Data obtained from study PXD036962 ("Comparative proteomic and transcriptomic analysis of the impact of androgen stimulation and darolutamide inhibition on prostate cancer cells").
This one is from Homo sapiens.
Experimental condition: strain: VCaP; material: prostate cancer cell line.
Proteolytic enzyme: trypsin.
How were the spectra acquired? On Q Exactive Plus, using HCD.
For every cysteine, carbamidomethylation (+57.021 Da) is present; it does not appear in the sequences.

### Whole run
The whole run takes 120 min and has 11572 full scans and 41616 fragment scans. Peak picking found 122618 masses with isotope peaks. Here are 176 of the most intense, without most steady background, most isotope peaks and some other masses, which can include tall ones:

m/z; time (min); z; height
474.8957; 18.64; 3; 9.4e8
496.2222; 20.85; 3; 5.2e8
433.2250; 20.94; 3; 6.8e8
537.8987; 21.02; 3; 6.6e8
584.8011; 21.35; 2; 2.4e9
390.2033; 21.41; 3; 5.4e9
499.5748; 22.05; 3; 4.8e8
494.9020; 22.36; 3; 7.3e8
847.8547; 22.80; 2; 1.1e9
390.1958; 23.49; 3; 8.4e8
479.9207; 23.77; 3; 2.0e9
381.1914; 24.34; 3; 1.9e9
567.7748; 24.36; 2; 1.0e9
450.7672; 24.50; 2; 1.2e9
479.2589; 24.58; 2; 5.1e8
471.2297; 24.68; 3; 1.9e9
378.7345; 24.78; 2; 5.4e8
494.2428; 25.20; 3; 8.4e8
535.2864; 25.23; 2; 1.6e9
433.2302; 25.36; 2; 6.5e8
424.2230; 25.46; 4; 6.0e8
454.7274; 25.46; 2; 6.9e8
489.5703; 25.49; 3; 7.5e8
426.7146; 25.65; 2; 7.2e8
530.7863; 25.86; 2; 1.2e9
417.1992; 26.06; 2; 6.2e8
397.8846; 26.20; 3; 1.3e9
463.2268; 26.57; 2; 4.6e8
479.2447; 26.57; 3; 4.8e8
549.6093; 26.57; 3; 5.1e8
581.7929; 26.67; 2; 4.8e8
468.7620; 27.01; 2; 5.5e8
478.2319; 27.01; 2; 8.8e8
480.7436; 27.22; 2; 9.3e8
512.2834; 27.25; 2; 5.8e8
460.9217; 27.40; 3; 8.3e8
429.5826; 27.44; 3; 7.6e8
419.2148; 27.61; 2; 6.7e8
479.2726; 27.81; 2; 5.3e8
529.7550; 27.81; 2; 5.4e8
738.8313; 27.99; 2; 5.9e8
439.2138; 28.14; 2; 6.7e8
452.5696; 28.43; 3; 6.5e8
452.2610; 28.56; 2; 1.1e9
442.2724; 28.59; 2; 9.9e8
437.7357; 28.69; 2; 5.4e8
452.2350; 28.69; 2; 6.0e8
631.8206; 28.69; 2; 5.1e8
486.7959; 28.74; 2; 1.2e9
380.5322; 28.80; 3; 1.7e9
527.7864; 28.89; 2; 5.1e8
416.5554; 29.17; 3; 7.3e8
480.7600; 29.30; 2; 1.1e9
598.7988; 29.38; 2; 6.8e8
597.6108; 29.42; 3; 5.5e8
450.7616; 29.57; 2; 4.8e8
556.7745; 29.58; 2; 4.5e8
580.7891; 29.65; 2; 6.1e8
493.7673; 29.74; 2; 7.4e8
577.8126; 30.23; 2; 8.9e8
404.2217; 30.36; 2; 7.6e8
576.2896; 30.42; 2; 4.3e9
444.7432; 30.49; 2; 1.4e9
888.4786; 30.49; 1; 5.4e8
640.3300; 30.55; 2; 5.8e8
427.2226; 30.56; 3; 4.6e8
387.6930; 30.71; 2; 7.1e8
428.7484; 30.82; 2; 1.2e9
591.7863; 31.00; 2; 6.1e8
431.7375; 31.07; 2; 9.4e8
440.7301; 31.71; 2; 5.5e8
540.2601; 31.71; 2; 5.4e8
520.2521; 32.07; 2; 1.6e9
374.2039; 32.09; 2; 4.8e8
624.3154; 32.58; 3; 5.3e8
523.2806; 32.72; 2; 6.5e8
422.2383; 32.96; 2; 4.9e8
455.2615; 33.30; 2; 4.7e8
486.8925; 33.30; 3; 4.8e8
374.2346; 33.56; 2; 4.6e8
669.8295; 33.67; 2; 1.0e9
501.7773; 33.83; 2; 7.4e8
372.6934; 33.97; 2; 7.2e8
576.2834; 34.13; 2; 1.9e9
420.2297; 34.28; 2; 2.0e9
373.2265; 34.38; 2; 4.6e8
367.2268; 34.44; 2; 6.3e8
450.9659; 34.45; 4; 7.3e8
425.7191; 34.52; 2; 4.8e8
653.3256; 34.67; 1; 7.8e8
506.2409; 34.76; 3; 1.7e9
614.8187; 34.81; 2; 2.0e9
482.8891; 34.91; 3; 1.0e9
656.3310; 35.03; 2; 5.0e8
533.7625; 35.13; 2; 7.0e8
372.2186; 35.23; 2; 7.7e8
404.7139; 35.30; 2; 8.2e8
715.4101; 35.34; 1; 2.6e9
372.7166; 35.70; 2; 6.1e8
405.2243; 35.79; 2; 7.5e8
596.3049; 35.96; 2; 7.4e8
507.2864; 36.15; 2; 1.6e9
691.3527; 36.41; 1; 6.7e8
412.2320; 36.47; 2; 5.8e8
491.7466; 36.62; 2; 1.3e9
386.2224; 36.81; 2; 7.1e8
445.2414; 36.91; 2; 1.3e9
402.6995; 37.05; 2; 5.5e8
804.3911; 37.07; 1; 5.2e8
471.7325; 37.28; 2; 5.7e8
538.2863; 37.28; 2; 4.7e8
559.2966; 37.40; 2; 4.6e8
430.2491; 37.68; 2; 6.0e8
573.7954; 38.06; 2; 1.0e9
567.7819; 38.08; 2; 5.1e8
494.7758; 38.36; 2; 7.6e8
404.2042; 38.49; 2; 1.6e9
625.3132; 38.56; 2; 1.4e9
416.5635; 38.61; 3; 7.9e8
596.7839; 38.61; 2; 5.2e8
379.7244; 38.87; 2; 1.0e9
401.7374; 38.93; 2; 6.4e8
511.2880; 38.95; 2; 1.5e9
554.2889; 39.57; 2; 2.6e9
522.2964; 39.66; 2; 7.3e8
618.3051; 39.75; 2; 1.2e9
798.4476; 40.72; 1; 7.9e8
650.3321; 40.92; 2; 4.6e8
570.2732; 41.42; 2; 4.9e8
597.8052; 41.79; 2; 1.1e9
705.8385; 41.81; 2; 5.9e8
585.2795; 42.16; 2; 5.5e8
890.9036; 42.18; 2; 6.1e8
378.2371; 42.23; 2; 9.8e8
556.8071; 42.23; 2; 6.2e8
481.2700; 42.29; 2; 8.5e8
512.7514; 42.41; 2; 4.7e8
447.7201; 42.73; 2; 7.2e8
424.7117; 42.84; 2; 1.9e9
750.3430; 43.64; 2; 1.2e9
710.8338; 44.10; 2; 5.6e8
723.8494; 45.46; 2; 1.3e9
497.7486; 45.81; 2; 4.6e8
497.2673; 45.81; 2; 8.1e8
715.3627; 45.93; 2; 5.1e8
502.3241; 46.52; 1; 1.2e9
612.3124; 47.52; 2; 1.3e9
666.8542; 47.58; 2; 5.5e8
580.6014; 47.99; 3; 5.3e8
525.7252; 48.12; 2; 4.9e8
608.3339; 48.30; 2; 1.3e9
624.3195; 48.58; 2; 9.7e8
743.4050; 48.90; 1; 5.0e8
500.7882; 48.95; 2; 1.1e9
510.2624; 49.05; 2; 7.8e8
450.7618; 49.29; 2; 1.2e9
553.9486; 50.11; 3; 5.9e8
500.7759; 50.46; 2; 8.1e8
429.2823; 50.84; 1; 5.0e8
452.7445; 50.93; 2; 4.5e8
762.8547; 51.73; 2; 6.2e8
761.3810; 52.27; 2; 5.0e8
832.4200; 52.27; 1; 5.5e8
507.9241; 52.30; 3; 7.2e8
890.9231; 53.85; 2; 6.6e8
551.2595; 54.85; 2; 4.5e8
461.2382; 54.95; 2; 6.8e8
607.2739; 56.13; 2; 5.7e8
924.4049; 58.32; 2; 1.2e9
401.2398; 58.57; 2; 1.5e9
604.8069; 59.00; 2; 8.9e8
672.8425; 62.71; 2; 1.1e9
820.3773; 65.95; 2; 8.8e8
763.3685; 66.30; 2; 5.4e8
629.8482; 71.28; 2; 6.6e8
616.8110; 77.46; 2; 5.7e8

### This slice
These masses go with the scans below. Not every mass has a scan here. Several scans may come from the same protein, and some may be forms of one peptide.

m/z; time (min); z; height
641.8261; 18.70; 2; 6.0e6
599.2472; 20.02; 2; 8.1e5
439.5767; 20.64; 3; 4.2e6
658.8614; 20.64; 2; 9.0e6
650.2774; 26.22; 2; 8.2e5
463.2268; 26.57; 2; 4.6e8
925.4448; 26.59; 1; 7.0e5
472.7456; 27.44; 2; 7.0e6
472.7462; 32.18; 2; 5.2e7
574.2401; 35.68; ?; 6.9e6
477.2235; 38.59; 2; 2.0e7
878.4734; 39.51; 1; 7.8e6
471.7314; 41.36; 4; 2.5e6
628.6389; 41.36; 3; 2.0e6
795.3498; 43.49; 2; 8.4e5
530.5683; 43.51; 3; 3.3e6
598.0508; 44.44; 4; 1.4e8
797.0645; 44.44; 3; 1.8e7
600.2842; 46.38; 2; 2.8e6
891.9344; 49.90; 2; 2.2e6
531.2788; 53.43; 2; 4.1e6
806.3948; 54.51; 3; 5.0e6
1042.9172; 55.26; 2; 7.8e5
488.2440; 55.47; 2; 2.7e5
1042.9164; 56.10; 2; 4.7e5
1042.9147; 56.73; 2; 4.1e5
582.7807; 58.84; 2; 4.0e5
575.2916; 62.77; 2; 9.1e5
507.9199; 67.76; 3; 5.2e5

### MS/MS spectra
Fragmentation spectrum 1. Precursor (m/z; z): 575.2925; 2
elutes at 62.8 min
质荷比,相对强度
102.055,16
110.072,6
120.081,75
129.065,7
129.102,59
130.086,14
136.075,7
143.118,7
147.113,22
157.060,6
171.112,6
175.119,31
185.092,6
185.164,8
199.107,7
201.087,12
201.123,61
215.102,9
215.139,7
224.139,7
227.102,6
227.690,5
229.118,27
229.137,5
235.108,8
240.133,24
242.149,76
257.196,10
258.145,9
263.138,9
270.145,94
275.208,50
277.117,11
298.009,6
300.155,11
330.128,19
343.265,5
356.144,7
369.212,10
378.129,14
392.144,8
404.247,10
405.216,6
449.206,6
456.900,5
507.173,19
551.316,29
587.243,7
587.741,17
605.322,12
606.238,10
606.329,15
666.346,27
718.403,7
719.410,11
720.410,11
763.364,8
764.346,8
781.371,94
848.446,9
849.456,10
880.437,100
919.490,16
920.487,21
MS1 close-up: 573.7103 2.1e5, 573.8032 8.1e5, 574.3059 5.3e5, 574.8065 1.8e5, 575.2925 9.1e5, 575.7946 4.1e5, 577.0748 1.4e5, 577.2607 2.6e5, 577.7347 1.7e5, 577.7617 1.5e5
Assignments: {"102.06": "E immonium", "120.08": "F immonium", "129.07": "a2+", "129.10": "y1-H2O+", "130.09": "y1-NH3+", "143.12": "int. GL-CO", "147.11": "y1+", "157.06": "b2+", "171.11": "int. GL", "215.10": "int. VD", "240.13": "int. EK-H2O", "242.15": "a3+", "257.20": "y2-H2O+", "258.15": "int. EK", "270.15": "b3+", "275.21": "y2+", "277.12": "int. FE", "330.13": "int. VDD", "369.21": "b4+", "378.13": "int. DDF", "392.14": "int. DFE", "404.25": "y3+", "507.17": "int. DDFE", "551.32": "y4+", "666.35": "y5+", "763.36": "y6-H2O+", "764.35": "y6-NH3+", "781.37": "y6+", "880.44": "y7+"}
Leading candidate: [Formyl]-AGLVDDFEKK
Assignment confidence: fairly high

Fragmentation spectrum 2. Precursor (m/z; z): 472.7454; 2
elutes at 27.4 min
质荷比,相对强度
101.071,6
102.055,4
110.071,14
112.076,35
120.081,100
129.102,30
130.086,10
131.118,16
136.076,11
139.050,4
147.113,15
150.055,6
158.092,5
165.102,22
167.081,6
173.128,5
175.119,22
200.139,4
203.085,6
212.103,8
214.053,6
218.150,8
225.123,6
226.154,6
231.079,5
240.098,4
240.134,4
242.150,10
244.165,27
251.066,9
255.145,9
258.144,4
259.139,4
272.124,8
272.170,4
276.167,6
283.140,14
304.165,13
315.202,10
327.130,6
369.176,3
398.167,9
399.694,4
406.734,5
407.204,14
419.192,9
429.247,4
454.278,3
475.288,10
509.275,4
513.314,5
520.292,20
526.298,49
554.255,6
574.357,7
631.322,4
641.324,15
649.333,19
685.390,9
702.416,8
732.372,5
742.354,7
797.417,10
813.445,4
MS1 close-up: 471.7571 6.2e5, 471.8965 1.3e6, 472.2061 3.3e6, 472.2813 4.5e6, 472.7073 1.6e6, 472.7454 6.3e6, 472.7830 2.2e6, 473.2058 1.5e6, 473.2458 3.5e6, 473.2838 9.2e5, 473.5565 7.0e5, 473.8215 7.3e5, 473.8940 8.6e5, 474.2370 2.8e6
Assignments: {"120.08": "F immonium", "129.10": "y1-H2O+", "130.09": "y1-NH3+", "147.11": "y1+", "226.15": "y2-H2O+", "244.17": "y2+", "276.17": "a2+", "283.14": "int. PNA", "304.17": "b2+", "315.20": "y3+", "327.13": "int. DPN", "369.18": "int. K[Formyl]DP", "398.17": "int. DPNA", "399.69": "b7++", "419.19": "b3+", "429.25": "y4+", "509.28": "y5-NH3+", "526.30": "y5+", "641.32": "y6+", "797.42": "y7+"}
Leading candidate: FK[Formyl]DPNAPK
Assignment confidence: medium
Competing matches: [Formyl]-FKDPNAPK, very low
Too few site-determining ions to place the modification firmly.

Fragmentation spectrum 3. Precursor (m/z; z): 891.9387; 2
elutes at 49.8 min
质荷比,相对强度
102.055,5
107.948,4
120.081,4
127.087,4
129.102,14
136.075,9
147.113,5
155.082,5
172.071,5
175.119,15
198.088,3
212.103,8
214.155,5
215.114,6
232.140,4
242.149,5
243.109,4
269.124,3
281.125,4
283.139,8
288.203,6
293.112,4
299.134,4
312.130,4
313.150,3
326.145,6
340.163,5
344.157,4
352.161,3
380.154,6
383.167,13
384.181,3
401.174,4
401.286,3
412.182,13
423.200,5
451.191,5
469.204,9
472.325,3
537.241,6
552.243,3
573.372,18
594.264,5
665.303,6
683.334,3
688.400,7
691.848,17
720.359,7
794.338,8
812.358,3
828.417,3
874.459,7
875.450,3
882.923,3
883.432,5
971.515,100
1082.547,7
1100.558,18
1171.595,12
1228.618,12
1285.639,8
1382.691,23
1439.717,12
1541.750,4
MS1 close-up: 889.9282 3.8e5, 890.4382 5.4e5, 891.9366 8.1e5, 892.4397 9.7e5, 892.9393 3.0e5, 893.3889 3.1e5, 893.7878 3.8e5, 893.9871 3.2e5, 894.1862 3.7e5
Assignments: {"102.06": "E immonium", "127.09": "int. GP-CO", "155.08": "int. GP", "172.07": "b3+", "175.12": "y1+", "212.10": "int. GPG", "215.11": "a4+", "243.11": "b4+", "269.12": "int. GPGG", "283.14": "int. PGGA", "288.20": "y2+", "313.15": "int. TGPG", "326.15": "b5-H2O+", "344.16": "b5+", "383.17": "b6-H2O+", "401.17": "b6+", "401.29": "y3+", "412.18": "int. PGGAE", "472.33": "y4+", "537.24": "b8-H2O+", "573.37": "y5+", "594.26": "b9-H2O+", "665.30": "b10-H2O+", "683.33": "y14-NH3++", "688.40": "y6+", "691.85": "y14++", "720.36": "y15++", "794.34": "b11-H2O+", "812.36": "b11+", "874.46": "y8+", "882.92": "precursor-H2O++", "883.43": "precursor-H2O++ 13C", "971.52": "y9+", "1082.55": "y10-H2O+", "1100.56": "y10+", "1171.60": "y11+", "1228.62": "y12+", "1285.64": "y13+", "1382.69": "y14+", "1439.72": "y15+"}
Leading candidate: GGGATGPGGAEPGEDTALLR
Assignment confidence: high

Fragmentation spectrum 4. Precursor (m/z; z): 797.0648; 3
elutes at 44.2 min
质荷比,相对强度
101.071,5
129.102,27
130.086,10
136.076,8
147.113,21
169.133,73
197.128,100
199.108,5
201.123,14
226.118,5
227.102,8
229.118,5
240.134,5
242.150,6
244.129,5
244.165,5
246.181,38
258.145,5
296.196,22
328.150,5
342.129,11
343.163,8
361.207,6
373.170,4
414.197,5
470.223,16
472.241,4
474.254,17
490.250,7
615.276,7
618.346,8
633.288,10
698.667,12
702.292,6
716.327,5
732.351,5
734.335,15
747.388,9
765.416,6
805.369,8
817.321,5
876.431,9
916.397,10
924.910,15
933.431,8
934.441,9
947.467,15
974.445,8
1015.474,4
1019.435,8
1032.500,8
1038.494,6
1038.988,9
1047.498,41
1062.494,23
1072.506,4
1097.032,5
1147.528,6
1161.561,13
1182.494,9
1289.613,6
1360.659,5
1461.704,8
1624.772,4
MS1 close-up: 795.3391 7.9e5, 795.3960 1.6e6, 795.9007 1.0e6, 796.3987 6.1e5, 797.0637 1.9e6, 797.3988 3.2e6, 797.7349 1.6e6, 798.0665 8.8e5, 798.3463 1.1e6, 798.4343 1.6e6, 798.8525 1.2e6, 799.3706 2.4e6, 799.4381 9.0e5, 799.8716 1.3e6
Assignments: {"101.07": "Q immonium", "129.10": "y1-H2O+", "130.09": "y1-NH3+", "136.08": "Y immonium", "147.11": "y1+", "169.13": "a2+", "197.13": "b2+", "199.11": "int. PE-CO", "227.10": "int. PE", "240.13": "int. EK-H2O", "244.13": "int. DK", "246.18": "y2+", "258.15": "int. EK", "296.20": "b3+", "342.13": "int. PED", "343.16": "int. QVD", "361.21": "y3+", "373.17": "int. EDK", "414.20": "int. AQVD", "470.22": "int. PEDK", "472.24": "y4-H2O+", "490.25": "y4+", "618.35": "y5+", "633.29": "int. PEDKY", "698.67": "y18+++", "734.34": "int. PEDKYT", "747.39": "y6+", "765.42": "b7+", "876.43": "y7+", "934.44": "y16++", "947.47": "y8+", "1038.49": "y18-H2O++", "1038.99": "y18-NH3++", "1047.50": "y18++", "1062.49": "y9+", "1072.51": "b19++", "1097.03": "y19++", "1161.56": "y10+", "1289.61": "y11+", "1360.66": "y12+", "1461.70": "y13+", "1624.77": "y14+"}
Leading candidate: VPVPEDKYTAQVDAEEKEDVK
Assignment confidence: high

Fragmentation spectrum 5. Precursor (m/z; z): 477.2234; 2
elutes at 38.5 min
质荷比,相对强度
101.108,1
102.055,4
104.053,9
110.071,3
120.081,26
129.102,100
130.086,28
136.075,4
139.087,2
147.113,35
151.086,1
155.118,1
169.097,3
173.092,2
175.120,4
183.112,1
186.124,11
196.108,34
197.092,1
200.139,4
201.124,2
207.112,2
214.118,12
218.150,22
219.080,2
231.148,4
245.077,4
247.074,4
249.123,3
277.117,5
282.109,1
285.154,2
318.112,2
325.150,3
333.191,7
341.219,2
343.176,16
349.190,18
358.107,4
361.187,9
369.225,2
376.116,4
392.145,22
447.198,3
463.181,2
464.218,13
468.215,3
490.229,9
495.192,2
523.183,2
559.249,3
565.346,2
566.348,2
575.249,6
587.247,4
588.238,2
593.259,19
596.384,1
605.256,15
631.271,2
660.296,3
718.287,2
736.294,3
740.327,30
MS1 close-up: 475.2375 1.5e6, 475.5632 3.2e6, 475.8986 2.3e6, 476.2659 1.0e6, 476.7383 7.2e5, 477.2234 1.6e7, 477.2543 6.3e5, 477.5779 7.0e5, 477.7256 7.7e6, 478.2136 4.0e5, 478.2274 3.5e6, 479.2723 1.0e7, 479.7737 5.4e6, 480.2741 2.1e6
Assignments: {"101.11": "K immonium", "102.06": "E immonium", "104.05": "M immonium", "120.08": "F immonium", "129.10": "y1-H2O+", "130.09": "y1-NH3+", "147.11": "y1+", "186.12": "a2+", "196.11": "b2-H2O+", "197.09": "b2-NH3+", "200.14": "y2-H2O+", "201.12": "y2-NH3+", "214.12": "b2+", "218.15": "y2+", "219.08": "int. DM-CO", "245.08": "int. ED", "247.07": "int. DM", "249.12": "int. FE-CO", "277.12": "int. FE", "318.11": "int. DMA", "333.19": "a3+", "343.18": "b3-H2O+", "349.19": "y3+", "358.11": "int. EDM-H2O", "361.19": "b3+", "376.12": "int. EDM", "392.15": "int. FED", "464.22": "y4+", "468.22": "precursor-H2O++", "490.23": "b4+", "523.18": "int. FEDM", "575.25": "y5-H2O+", "587.25": "b5-H2O+", "593.26": "y5+", "605.26": "b5+", "718.29": "b6-H2O+", "736.29": "b6+", "740.33": "y6+"}
Leading candidate: [Formyl]-GKFEDMAK
Assignment confidence: fairly high

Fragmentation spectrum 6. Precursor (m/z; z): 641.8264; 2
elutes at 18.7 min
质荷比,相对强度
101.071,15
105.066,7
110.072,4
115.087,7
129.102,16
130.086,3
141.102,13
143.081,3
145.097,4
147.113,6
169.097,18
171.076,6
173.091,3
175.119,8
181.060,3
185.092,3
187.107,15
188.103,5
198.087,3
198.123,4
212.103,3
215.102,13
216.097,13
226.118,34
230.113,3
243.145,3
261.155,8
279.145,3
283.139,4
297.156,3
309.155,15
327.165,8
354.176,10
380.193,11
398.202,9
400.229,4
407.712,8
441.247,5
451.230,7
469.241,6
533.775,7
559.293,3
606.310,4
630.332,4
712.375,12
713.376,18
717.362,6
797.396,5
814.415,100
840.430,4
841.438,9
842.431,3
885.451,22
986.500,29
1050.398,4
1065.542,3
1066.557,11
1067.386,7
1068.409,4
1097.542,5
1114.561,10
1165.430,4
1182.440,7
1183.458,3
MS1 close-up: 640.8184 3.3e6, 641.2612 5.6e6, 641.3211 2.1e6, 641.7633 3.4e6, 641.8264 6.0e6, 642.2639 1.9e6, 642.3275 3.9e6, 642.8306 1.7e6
Assignments: {"101.07": "Q immonium", "141.10": "a2+", "145.10": "int. TA-CO", "169.10": "b2+", "173.09": "int. TA", "175.12": "y1+", "185.09": "int. PS", "198.12": "int. PQ-CO", "212.10": "int. QT-H2O", "226.12": "int. PQ", "230.11": "int. QT", "279.15": "b3-H2O+", "297.16": "b3+", "309.16": "int. PQT-H2O", "327.17": "int. PQT", "380.19": "b4-H2O+", "398.20": "b4+", "407.71": "y7++", "441.25": "a5+", "451.23": "b5-H2O+", "469.24": "b5+", "559.29": "y4+", "606.31": "y11++", "630.33": "y5+", "717.36": "y6+", "797.40": "y7-NH3+", "814.42": "y7+", "885.45": "y8+", "986.50": "y9+", "1097.54": "y10-NH3+", "1114.56": "y10+"}
Leading candidate: APQTAPSAQQQR
Assignment confidence: high

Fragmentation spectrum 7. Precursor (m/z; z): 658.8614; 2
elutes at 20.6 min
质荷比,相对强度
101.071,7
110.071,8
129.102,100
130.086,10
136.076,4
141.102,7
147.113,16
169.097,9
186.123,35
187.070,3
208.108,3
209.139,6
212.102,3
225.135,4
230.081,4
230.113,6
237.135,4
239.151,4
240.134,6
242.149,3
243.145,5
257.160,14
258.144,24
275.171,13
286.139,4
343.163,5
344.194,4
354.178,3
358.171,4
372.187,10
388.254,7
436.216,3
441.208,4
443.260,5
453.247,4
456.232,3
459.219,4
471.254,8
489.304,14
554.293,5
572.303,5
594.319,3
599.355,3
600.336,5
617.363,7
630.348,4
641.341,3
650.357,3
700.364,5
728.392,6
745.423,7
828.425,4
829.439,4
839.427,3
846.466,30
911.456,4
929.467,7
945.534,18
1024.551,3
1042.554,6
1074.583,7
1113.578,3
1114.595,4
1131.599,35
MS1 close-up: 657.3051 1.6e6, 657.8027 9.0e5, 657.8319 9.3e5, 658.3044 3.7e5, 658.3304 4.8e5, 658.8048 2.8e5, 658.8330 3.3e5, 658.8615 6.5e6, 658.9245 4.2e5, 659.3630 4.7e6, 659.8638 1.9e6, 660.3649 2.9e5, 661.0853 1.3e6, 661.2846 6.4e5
Assignments: {"101.07": "Q immonium", "129.10": "y1-H2O+", "130.09": "y1-NH3+", "147.11": "y1+", "169.10": "b2-NH3+", "186.12": "b2+", "187.07": "int. GE", "212.10": "int. TQ-H2O", "225.14": "b3-H2O+", "230.11": "int. TQ", "242.15": "int. IQ", "243.15": "b3+", "257.16": "y2-H2O+", "258.14": "y2-NH3+", "275.17": "y2+", "286.14": "int. GEV", "344.19": "a4+", "354.18": "b4-H2O+", "358.17": "int. TQQ", "372.19": "b4+", "388.25": "y3+", "443.26": "a5+", "453.25": "b5-H2O+", "456.23": "b9-H2O++", "459.22": "int. TQQT", "471.25": "b5+", "489.30": "y4+", "554.29": "b6-H2O+", "572.30": "b6+", "599.36": "y5-H2O+", "600.34": "y5-NH3+", "617.36": "y5+", "630.35": "y11++", "700.36": "b7+", "728.39": "y6-NH3+", "745.42": "y6+", "828.43": "b8+", "829.44": "y7-NH3+", "846.47": "y7+", "911.46": "b9-H2O+", "929.47": "b9+", "945.53": "y8+", "1042.55": "b10+", "1074.58": "y9+", "1131.60": "y10+"}
Leading candidate: GKGEVTQQTIQK
Assignment confidence: high

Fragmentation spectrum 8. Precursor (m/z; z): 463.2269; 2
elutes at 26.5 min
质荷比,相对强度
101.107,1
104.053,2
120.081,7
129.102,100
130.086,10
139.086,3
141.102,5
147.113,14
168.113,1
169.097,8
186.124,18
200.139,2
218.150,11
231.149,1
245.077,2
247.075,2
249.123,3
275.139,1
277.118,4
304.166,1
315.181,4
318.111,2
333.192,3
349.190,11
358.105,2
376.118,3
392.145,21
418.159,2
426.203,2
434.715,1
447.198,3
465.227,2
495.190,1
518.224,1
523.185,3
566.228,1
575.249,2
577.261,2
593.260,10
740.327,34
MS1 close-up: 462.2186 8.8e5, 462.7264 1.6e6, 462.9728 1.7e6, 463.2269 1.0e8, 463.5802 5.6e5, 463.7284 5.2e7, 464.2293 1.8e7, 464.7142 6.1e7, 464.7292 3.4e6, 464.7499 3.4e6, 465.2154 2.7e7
Relative to scan 5, the neutral mass is about 27.99 Da lighter. Recurring here: scan 5's y1+, y2+, y3+, y5+ and y6+. Moved by the same mass: that scan's b2+ to 186.12, b3+ to 333.19, b5+ to 577.26.
Assignments: {"101.11": "K immonium", "104.05": "M immonium", "120.08": "F immonium", "129.10": "y1-H2O+", "130.09": "y1-NH3+", "147.11": "y1+", "168.11": "b2-H2O+", "169.10": "b2-NH3+", "186.12": "b2+", "200.14": "y2-H2O+", "218.15": "y2+", "245.08": "int. ED", "247.08": "int. DM", "249.12": "int. FE-CO", "277.12": "int. FE", "315.18": "b3-H2O+", "318.11": "int. DMA", "333.19": "b3+", "349.19": "y3+", "358.11": "int. EDM-H2O", "376.12": "int. EDM", "392.15": "int. FED", "426.20": "y7-NH3++", "434.72": "y7++", "523.19": "int. FEDM", "575.25": "y5-H2O+", "577.26": "b5+", "593.26": "y5+", "740.33": "y6+"}
Leading candidate: GKFEDMAK
Assignment confidence: high

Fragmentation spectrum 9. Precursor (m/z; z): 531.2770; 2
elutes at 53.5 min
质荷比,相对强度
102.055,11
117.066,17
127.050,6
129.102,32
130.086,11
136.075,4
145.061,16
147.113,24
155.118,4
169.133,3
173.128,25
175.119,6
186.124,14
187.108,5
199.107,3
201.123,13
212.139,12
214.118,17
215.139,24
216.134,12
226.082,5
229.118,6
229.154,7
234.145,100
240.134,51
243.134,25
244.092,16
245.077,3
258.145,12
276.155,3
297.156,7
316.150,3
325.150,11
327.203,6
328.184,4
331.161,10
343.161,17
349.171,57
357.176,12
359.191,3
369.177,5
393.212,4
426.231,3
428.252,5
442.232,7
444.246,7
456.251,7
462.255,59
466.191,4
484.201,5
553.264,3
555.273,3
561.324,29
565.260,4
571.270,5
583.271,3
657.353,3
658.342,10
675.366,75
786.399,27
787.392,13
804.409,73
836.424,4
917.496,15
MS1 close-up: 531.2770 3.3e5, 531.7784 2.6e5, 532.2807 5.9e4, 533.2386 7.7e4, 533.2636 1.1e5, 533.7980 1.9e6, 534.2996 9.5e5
Assignments: {"102.06": "E immonium", "117.07": "a2+", "127.05": "b2-H2O+", "129.10": "y1-H2O+", "130.09": "y1-NH3+", "145.06": "b2+", "147.11": "y1+", "173.13": "int. SL-CO", "186.12": "int. NV-CO", "201.12": "int. SL", "214.12": "int. NV", "215.14": "int. LE-CO", "216.13": "y2-H2O+", "226.08": "int. EN-H2O", "229.12": "int. LD", "234.15": "y2+", "240.13": "b3-H2O+", "243.13": "int. LE", "244.09": "int. EN", "258.15": "b3+", "316.15": "int. LDS", "325.15": "int. ENV-H2O", "327.20": "int. NVL", "328.18": "int. VLD", "331.16": "y3-H2O+", "343.16": "int. ENV", "349.17": "y3+", "357.18": "int. LEN", "369.18": "b4-H2O+", "442.23": "int. NVLD", "444.25": "y4-H2O+", "462.26": "y4+", "484.20": "b5-NH3+", "561.32": "y5+", "583.27": "b6-NH3+", "657.35": "y6-H2O+", "658.34": "y6-NH3+", "675.37": "y6+", "786.40": "y7-H2O+", "804.41": "y7+", "917.50": "y8+"}
Leading candidate: GSLENVLDSK
Assignment confidence: high

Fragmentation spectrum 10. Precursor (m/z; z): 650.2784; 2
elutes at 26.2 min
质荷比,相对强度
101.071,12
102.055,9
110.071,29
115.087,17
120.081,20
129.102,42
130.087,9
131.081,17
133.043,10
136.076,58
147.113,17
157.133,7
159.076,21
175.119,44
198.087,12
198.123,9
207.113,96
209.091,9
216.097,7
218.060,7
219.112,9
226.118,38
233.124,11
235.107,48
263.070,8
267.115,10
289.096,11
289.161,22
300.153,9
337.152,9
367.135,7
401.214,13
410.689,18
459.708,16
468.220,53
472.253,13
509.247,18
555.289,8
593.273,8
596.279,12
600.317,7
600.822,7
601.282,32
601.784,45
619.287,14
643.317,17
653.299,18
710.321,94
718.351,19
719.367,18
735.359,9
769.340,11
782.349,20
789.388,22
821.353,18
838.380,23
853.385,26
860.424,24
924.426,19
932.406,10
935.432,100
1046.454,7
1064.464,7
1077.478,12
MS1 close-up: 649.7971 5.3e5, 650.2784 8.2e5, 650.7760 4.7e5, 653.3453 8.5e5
Assignments: {"102.06": "E immonium", "131.08": "a2+", "133.04": "C(cam) immonium", "136.08": "Y immonium", "159.08": "b2+", "175.12": "y1+", "198.09": "b3-H2O+", "216.10": "b3+", "289.10": "int. AGC", "401.21": "y3+", "472.25": "y4+", "555.29": "y5-CH4SO+", "619.29": "y5+", "718.35": "y6-CH4SO+", "782.35": "y6+", "789.39": "y7-CH4SO+", "853.39": "y7+", "860.42": "y8-CH4SO+", "924.43": "y8+", "1077.48": "y10-CH4SO+"}
Leading candidate: SAGCAAYM[Oxidation]APER
Assignment confidence: high

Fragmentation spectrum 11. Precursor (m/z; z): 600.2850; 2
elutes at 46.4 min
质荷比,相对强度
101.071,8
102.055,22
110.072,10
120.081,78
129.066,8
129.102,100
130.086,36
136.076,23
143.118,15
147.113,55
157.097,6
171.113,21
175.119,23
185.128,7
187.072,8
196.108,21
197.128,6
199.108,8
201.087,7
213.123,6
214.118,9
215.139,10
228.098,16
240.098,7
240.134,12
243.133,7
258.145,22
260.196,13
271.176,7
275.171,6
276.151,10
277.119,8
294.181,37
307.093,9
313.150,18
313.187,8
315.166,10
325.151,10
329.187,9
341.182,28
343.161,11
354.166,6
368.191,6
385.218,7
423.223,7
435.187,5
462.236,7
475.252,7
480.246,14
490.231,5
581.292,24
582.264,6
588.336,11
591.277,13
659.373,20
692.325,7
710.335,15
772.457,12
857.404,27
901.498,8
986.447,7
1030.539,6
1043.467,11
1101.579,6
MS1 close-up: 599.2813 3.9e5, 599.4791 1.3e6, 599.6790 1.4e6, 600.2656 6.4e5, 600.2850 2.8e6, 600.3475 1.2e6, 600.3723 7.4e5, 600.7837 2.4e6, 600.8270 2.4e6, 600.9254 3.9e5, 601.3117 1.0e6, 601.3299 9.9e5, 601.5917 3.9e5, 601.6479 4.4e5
Assignments: {"102.06": "E immonium", "120.08": "F immonium", "129.10": "a1+", "130.09": "y1-NH3+", "147.11": "y1+", "157.10": "b1+", "187.07": "int. GE", "196.11": "b2-H2O+", "214.12": "b2+", "258.15": "y2-H2O+", "277.12": "int. EF", "315.17": "a3+", "325.15": "b3-H2O+", "343.16": "b3+", "423.22": "y3+", "435.19": "int. FETG", "462.24": "y4-H2O+", "480.25": "y4+", "490.23": "b4+", "581.29": "y5+", "591.28": "precursor-H2O++", "692.33": "y6-H2O+", "710.34": "y6+", "857.40": "y7+", "986.45": "y8+", "1043.47": "y9+"}
Leading candidate: [Formyl]-KGEFETGFEK
Assignment confidence: fairly high

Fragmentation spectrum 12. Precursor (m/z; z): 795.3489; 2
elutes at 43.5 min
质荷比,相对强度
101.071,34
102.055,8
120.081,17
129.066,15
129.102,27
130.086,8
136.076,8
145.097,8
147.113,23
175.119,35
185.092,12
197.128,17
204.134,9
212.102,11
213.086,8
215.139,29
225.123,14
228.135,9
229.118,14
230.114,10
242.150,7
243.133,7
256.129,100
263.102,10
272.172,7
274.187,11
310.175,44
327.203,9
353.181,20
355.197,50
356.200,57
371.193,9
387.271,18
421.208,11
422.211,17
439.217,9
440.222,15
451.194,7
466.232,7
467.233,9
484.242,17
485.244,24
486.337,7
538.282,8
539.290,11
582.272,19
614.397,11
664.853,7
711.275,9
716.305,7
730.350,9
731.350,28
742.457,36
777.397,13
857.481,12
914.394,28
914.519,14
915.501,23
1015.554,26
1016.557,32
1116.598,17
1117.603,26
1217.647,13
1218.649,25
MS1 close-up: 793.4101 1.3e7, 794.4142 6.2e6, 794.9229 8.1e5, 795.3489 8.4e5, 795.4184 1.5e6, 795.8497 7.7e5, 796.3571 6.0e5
Assignments: {"102.06": "E immonium", "120.08": "F immonium", "129.10": "y1-H2O+", "130.09": "y1-NH3+", "147.11": "y1+", "204.13": "y2+", "263.10": "b2+", "716.31": "y6+"}
Leading candidate: FDENGLPTHDMEGK
Assignment confidence: fairly high

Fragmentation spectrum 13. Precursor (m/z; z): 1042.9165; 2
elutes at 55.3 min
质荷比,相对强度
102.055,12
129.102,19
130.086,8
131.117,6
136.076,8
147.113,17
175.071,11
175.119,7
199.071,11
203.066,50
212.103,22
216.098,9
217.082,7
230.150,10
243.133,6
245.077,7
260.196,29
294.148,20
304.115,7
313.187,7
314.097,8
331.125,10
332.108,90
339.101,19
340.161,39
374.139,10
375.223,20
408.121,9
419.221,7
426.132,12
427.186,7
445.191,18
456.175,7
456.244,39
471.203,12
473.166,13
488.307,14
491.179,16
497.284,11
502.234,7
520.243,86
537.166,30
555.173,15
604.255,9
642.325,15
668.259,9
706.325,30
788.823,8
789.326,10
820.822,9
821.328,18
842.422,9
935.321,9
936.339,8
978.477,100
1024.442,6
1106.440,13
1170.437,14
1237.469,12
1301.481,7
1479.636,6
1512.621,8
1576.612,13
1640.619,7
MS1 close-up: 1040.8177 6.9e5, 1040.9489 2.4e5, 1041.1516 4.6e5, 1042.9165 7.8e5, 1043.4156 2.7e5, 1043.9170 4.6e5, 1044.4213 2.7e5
Assignments: {"102.06": "E immonium", "129.10": "y1-H2O+", "130.09": "y1-NH3+", "147.11": "y1+", "175.07": "a2+", "203.07": "b2+", "230.15": "y2-CH4SO+", "294.15": "y2+", "304.12": "a3+", "314.10": "b3-H2O+", "332.11": "b3+", "340.16": "int. PNQ", "374.14": "int. PEM[Oxidation]", "445.19": "b4+", "456.24": "y4-CH4SO+", "471.20": "int. PNQM", "502.23": "y4-H2O+", "520.24": "y4+", "642.33": "y5-CH4SO+", "706.33": "y5+", "788.82": "y13-CH4SO++", "789.33": "y13-CH4SO++ 13C", "820.82": "y13++", "1106.44": "y9-CH4SO+", "1170.44": "y9+", "1301.48": "y10+"}
Leading candidate: SDELPNQMSM[Oxidation]DDWPEM[Oxidation]K
Assignment confidence: fairly high

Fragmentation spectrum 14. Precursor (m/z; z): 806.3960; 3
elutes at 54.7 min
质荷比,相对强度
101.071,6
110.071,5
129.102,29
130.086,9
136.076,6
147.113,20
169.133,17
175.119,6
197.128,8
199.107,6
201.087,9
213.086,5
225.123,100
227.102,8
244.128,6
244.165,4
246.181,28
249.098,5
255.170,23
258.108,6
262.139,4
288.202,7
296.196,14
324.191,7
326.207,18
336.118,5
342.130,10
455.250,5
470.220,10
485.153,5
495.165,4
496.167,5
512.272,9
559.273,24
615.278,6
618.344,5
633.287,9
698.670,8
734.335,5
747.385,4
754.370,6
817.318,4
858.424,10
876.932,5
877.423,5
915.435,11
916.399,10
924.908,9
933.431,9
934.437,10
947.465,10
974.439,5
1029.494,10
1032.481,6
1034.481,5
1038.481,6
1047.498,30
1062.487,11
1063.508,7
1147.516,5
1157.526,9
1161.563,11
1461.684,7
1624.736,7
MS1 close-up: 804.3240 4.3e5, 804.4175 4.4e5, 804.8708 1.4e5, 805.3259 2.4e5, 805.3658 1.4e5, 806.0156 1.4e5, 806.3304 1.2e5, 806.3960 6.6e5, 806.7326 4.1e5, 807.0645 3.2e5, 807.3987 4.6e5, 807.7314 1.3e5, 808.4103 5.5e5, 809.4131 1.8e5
Compared with scan 4, this peptide measures about 27.99 Da heavier. Recurring here: scan 4's y5+, y6+, y8+, y9+, y10+, y16++, y18++ and y18+++. Moved by the same mass: that scan's b2+ to 225.12, b3+ to 324.19.
Assignments: {"101.07": "Q immonium", "129.10": "y1-H2O+", "130.09": "y1-NH3+", "136.08": "Y immonium", "147.11": "y1+", "197.13": "a2+", "199.11": "int. PE-CO", "201.09": "int. AE", "225.12": "b2+", "227.10": "int. PE", "244.13": "int. DK", "246.18": "y2+", "296.20": "a3+", "324.19": "b3+", "342.13": "int. PED", "470.22": "b8-NH3++", "618.34": "y5+", "633.29": "int. PEDKY", "698.67": "y18+++", "734.34": "int. PEDKYT", "747.39": "y6+", "858.42": "y7-H2O+", "876.93": "y15++", "934.44": "y16++", "947.47": "y8+", "1038.48": "y18-H2O++", "1047.50": "y18++", "1062.49": "y9+", "1161.56": "y10+"}
Leading candidate: [Formyl]-VPVPEDKYTAQVDAEEKEDVK
Assignment confidence: medium

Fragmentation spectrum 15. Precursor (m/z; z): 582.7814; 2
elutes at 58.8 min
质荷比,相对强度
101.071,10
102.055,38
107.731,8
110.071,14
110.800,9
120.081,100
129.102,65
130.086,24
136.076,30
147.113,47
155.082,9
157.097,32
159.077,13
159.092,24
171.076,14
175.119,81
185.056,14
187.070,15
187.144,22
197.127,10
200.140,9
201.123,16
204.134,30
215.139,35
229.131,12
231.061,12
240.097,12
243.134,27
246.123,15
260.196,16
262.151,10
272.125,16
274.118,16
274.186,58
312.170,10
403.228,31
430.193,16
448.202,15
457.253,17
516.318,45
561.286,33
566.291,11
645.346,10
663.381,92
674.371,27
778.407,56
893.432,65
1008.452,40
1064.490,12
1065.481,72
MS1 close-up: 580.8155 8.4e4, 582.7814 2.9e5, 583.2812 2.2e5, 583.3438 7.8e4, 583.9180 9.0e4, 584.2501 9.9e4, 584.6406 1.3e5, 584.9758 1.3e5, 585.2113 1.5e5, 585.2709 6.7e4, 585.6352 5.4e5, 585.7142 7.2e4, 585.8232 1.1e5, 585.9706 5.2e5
Assignments: {"102.06": "E immonium", "120.08": "F immonium", "129.10": "a2+", "157.10": "b2+", "175.12": "y1+", "215.14": "int. LE-CO", "231.06": "int. DN[Deamidated]", "243.13": "int. LE", "272.13": "b3+", "274.19": "y2+", "403.23": "y3+", "516.32": "y4+", "663.38": "y5+", "778.41": "y6+", "893.43": "y7+", "1008.45": "y8+", "1065.48": "y9+"}
Leading candidate: VGDN[Deamidated]DFLEVR
Assignment confidence: high

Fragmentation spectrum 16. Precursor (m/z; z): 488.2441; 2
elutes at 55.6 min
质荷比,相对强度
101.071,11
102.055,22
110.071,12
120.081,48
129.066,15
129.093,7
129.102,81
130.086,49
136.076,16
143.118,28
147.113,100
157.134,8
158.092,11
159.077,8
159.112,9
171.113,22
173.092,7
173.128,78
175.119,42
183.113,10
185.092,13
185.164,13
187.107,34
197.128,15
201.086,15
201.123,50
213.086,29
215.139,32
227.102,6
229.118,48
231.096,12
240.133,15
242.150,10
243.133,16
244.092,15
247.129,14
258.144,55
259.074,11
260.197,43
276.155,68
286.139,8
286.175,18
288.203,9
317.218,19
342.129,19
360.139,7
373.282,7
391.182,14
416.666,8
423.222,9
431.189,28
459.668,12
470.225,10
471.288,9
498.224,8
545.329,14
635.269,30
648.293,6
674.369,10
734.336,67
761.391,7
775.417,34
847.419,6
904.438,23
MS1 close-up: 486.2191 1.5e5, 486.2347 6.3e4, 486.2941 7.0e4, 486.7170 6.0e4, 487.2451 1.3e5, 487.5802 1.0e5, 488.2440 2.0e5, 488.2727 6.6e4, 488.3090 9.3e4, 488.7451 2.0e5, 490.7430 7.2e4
Assignments: {"101.07": "a2+", "102.06": "E immonium", "120.08": "F immonium", "129.07": "b2+", "129.10": "y1-H2O+", "130.09": "y1-NH3+", "147.11": "y1+", "242.15": "b3+", "258.14": "y2-H2O+", "276.16": "y2+", "423.22": "y3+", "635.27": "y5+", "734.34": "y6+", "847.42": "y7+", "904.44": "y8+"}
Leading candidate: AGLVD[Dehydrated]DFEK
Assignment confidence: low
Competing matches: AGLVDD[Dehydrated]FEK, low
Too few site-determining ions to place the modification firmly.

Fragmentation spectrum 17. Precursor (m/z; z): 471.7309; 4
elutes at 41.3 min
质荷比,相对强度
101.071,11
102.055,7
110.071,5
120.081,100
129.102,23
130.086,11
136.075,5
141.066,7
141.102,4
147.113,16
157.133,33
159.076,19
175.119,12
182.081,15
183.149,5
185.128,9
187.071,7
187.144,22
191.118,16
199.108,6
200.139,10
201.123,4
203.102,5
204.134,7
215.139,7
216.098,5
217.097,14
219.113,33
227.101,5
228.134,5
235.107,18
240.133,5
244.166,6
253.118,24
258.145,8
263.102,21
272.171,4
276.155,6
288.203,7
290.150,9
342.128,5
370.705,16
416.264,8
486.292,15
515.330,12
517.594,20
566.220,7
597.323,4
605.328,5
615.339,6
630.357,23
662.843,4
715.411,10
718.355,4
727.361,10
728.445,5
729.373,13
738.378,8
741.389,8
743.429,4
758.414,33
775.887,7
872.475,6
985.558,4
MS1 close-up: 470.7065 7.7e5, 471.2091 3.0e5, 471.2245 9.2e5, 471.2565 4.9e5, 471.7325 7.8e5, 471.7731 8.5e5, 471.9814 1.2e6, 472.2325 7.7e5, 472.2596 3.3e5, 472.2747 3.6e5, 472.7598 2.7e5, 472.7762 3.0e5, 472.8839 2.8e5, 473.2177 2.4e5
Assignments: {"102.06": "E immonium", "110.07": "H immonium", "120.08": "F immonium", "129.10": "y1-H2O+", "130.09": "y1-NH3+", "147.11": "y1+", "235.11": "a2+", "258.15": "y2-H2O+", "263.10": "b2+", "276.16": "y2+", "342.13": "int. PED", "486.29": "y4+", "517.59": "y13+++", "566.22": "int. PEDSH", "597.32": "y5-H2O+", "605.33": "y10++", "615.34": "y5+", "662.84": "y11++", "718.36": "y12-H2O++", "727.36": "y12++", "743.43": "y6+", "775.89": "y13++", "872.48": "y7+", "985.56": "y8+"}
Leading candidate: FDAPEDSHLEKEPLEK
Assignment confidence: high

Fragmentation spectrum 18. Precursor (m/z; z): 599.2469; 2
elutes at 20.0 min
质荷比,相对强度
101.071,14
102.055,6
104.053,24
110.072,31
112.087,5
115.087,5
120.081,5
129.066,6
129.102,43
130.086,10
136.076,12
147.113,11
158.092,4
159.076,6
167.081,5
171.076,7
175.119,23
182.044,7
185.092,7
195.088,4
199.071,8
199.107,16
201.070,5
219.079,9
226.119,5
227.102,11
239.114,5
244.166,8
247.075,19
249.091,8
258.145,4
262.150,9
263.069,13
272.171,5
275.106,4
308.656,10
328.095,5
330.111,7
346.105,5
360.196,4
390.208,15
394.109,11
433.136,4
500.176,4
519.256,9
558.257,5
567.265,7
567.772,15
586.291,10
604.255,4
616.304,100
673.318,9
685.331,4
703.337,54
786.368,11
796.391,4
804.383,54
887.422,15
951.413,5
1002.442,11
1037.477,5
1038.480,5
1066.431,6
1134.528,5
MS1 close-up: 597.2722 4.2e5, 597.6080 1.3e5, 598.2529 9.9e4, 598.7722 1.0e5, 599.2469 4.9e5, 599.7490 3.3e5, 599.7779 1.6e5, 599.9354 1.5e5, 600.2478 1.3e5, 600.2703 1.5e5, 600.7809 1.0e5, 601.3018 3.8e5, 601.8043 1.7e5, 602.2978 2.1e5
Assignments: {"101.07": "Q immonium", "102.06": "E immonium", "104.05": "M immonium", "112.09": "R-NH3 immonium", "158.09": "y1-NH3+", "167.08": "int. SP-H2O", "175.12": "y1+", "185.09": "int. SP", "199.11": "int. PE-CO", "219.08": "a2+", "227.10": "int. PE", "247.08": "b2+", "249.09": "int. M[Oxidation]T", "262.15": "y2+", "263.07": "int. DM[Oxidation]", "308.66": "y5++", "330.11": "b3-CH4SO+", "390.21": "y3+", "394.11": "b3+", "519.26": "y4+", "616.30": "y5+", "685.33": "y6-H2O+", "703.34": "y6+", "786.37": "y7-H2O+", "804.38": "y7+", "887.42": "y8-CH4SO+", "951.41": "y8+", "1002.44": "y9-CH4SO+"}
Leading candidate: MDM[Oxidation]TSPEQSR
Assignment confidence: fairly high

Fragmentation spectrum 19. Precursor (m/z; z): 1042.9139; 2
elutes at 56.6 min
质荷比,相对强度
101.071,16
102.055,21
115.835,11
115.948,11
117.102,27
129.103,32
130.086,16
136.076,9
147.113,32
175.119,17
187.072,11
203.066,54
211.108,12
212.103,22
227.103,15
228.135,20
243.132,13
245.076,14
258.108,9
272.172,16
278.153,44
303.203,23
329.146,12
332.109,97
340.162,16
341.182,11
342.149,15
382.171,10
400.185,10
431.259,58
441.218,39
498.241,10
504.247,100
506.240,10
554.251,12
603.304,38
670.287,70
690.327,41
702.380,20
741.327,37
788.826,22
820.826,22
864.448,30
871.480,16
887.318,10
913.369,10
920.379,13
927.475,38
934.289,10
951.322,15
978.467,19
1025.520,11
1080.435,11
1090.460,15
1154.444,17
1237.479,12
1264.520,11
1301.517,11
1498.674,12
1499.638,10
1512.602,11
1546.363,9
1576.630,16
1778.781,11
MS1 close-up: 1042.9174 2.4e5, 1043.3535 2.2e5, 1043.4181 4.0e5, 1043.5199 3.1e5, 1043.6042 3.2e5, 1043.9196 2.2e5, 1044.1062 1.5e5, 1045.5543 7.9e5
Same precursor as scan 13. A modification may sit on another residue here, which would move the fragments between the two sites. The peaks in common include that scan's b2+, b3+, y1+ and y13++.
Assignments: {"101.07": "Q immonium", "102.06": "E immonium", "129.10": "y1-H2O+", "130.09": "y1-NH3+", "147.11": "y1+", "203.07": "b2+", "278.15": "y2+", "332.11": "b3+", "340.16": "int. PNQ", "504.25": "y4+", "690.33": "y5+", "788.83": "y13-CH4SO++", "820.83": "y13++", "913.37": "b8-H2O+", "920.38": "y7+", "1154.44": "y9+", "1237.48": "y10-CH4SO+", "1576.63": "y13-CH4SO+"}
Leading candidate: SDELPNQM[Oxidation]SM[Oxidation]DDWPEMK
Assignment confidence: high

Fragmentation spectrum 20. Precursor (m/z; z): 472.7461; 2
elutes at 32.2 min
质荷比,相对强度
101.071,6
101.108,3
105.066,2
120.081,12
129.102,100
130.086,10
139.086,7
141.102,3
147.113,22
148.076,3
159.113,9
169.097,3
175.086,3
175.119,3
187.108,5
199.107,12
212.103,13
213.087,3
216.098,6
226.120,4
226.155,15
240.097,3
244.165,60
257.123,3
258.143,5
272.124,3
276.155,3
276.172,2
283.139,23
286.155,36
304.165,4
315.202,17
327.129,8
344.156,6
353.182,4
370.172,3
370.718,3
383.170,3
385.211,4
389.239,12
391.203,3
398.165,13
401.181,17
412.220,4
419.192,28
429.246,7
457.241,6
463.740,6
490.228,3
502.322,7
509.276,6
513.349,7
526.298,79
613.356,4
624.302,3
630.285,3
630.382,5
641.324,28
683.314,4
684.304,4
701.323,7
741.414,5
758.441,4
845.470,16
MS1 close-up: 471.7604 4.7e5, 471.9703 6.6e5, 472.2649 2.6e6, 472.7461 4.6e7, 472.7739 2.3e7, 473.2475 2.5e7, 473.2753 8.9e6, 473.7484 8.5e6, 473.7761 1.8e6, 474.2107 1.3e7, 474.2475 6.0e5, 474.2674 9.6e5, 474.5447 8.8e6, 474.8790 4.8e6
Assignments: {"101.11": "K immonium", "120.08": "F immonium", "129.10": "y1-H2O+", "130.09": "y1-NH3+", "141.10": "int. AP-CO", "147.11": "y1+", "148.08": "a1+", "169.10": "int. AP", "212.10": "int. PN", "213.09": "int. DP", "226.16": "y2-H2O+", "244.17": "y2+", "276.17": "a2+", "283.14": "int. PNA", "286.16": "b2-H2O+", "304.17": "b2+", "315.20": "y3+", "327.13": "int. DPN", "385.21": "y7++", "398.17": "int. DPNA", "401.18": "b3-H2O+", "412.22": "y4-NH3+", "419.19": "b3+", "429.25": "y4+", "463.74": "precursor-H2O++", "526.30": "y5+", "624.30": "y6-NH3+", "630.29": "b5+", "641.32": "y6+", "683.31": "b6-H2O+", "684.30": "b6-NH3+", "701.32": "b6+"}
Leading candidate: [Formyl]-FKDPNAPK
Assignment confidence: fairly high

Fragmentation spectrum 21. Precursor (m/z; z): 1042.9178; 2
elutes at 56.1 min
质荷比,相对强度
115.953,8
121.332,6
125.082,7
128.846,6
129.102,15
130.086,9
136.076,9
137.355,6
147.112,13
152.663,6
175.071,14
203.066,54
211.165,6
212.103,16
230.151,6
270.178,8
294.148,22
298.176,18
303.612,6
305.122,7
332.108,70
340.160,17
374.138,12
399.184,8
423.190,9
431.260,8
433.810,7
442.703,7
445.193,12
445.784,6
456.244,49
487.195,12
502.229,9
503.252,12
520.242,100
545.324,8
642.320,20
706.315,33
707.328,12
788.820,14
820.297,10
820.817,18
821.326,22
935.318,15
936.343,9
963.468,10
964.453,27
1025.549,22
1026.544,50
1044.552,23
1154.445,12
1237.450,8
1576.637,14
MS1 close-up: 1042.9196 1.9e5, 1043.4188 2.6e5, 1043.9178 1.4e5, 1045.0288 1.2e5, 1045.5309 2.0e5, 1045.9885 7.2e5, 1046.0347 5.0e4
The same precursor as scan 13. A modification may sit on another residue here, which would move the fragments between the two sites. The peaks in common include that scan's b2+, b3+, b4+, y1+, y2+, y4+, y5+ and y13++.
Assignments: {"129.10": "y1-H2O+", "130.09": "y1-NH3+", "147.11": "y1+", "175.07": "a2+", "203.07": "b2+", "212.10": "int. PN", "230.15": "y2-CH4SO+", "294.15": "y2+", "332.11": "b3+", "340.16": "int. PNQ", "374.14": "int. PEM[Oxidation]", "423.19": "y3+", "445.19": "b4+", "456.24": "y4-CH4SO+", "487.20": "int. PNQM[Oxidation]", "502.23": "y4-H2O+", "520.24": "y4+", "642.32": "y5-CH4SO+", "706.32": "y5+", "788.82": "y13-CH4SO++", "820.82": "y13++", "821.33": "y13++ 13C", "1154.45": "y9+", "1576.64": "y13-CH4SO+"}
Leading candidate: SDELPNQM[Oxidation]SMDDWPEM[Oxidation]K
Assignment confidence: high

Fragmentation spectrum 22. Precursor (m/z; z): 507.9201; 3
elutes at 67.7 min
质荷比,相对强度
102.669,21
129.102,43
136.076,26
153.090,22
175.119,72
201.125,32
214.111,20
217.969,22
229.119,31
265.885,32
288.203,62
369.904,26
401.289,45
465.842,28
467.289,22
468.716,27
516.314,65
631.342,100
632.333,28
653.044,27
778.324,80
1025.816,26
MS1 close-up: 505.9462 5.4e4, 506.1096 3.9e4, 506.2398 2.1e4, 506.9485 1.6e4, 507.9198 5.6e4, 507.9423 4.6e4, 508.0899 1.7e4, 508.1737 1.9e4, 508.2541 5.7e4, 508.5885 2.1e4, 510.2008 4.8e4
Assignments: {"175.12": "y1+", "201.13": "int. DL-CO", "229.12": "int. DL", "288.20": "y2+", "401.29": "y3+", "516.31": "y4+", "631.34": "y5+", "778.32": "b6+"}
Leading candidate: KFEEEDLDDILR
Assignment confidence: high

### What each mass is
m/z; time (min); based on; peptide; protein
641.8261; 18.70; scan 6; APQTAPSAQQQR; SS18L1
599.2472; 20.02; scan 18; MDM[Oxidation]TSPEQSR; CHAMP1
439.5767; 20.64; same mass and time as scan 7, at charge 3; GKGEVTQQTIQK; SS18L1
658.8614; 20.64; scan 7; GKGEVTQQTIQK; SS18L1
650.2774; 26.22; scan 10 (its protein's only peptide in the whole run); SAGCAAYM[Oxidation]APER; MAP2K7 (rests on one peptide)
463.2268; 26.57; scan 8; GKFEDMAK; HMGB1 (or a close relative)
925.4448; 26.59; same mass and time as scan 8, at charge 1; GKFEDMAK; HMGB1 (or a close relative)
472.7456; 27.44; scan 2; FK[Formyl]DPNAPK (site uncertain); HMGB1 (or a close relative)
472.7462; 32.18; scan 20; [Formyl]-FKDPNAPK; HMGB1 (or a close relative)
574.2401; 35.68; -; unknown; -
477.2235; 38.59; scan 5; [Formyl]-GKFEDMAK; HMGB1 (or a close relative)
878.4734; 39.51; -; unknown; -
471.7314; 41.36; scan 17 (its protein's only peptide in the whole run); FDAPEDSHLEKEPLEK; SDHAF4 (rests on one peptide)
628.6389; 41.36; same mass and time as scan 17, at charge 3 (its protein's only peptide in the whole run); FDAPEDSHLEKEPLEK; SDHAF4 (rests on one peptide)
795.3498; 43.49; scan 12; FDENGLPTHDMEGK; CARS1 (or a close relative)
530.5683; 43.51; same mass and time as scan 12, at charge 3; FDENGLPTHDMEGK; CARS1 (or a close relative)
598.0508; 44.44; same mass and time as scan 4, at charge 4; VPVPEDKYTAQVDAEEKEDVK; ATP5PD
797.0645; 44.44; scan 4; VPVPEDKYTAQVDAEEKEDVK; ATP5PD
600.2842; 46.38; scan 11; [Formyl]-KGEFETGFEK; GSPT1 (or a close relative)
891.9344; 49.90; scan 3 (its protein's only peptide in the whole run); GGGATGPGGAEPGEDTALLR; KMT2B (rests on one peptide)
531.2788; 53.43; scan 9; GSLENVLDSK; USP8
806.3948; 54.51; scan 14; [Formyl]-VPVPEDKYTAQVDAEEKEDVK (uncertain); ATP5PD, if the peptide is right
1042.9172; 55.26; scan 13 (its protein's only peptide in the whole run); SDELPNQMSM[Oxidation]DDWPEM[Oxidation]K; AMACR (rests on one peptide)
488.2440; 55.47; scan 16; AGLVD[Dehydrated]DFEK (site uncertain); ATP5PD
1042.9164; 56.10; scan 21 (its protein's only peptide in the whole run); SDELPNQM[Oxidation]SMDDWPEM[Oxidation]K; AMACR (rests on one peptide)
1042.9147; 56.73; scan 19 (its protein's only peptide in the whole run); SDELPNQM[Oxidation]SM[Oxidation]DDWPEMK; AMACR (rests on one peptide)
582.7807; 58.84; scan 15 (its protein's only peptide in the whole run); VGDN[Deamidated]DFLEVR; GTPBP1 (rests on one peptide)
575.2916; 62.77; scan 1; [Formyl]-AGLVDDFEKK; ATP5PD
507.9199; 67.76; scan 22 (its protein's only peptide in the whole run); KFEEEDLDDILR; JMJD1C (rests on one peptide)

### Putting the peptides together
- Scans 1, 4 and 16: 3 peptides of ATP synthase peripheral stalk subunit d, mitochondrial (ATP5PD, O75947). These scans cover residues 64-73 and 79-99 of its 161 residues. Scan 14 may belong here too.
- Scans 2, 5, 8 and 20: 2 peptides of High mobility group protein B1 (HMGB1, P09429). These scans cover residues 58-65 and 89-96 of its 215 residues. Each could also come from a close relative.
- Scans 6 and 7: 2 peptides of Calcium-responsive transactivator (SS18L1, O75177). These scans cover residues 12-23 and 371-382 of its 396 residues.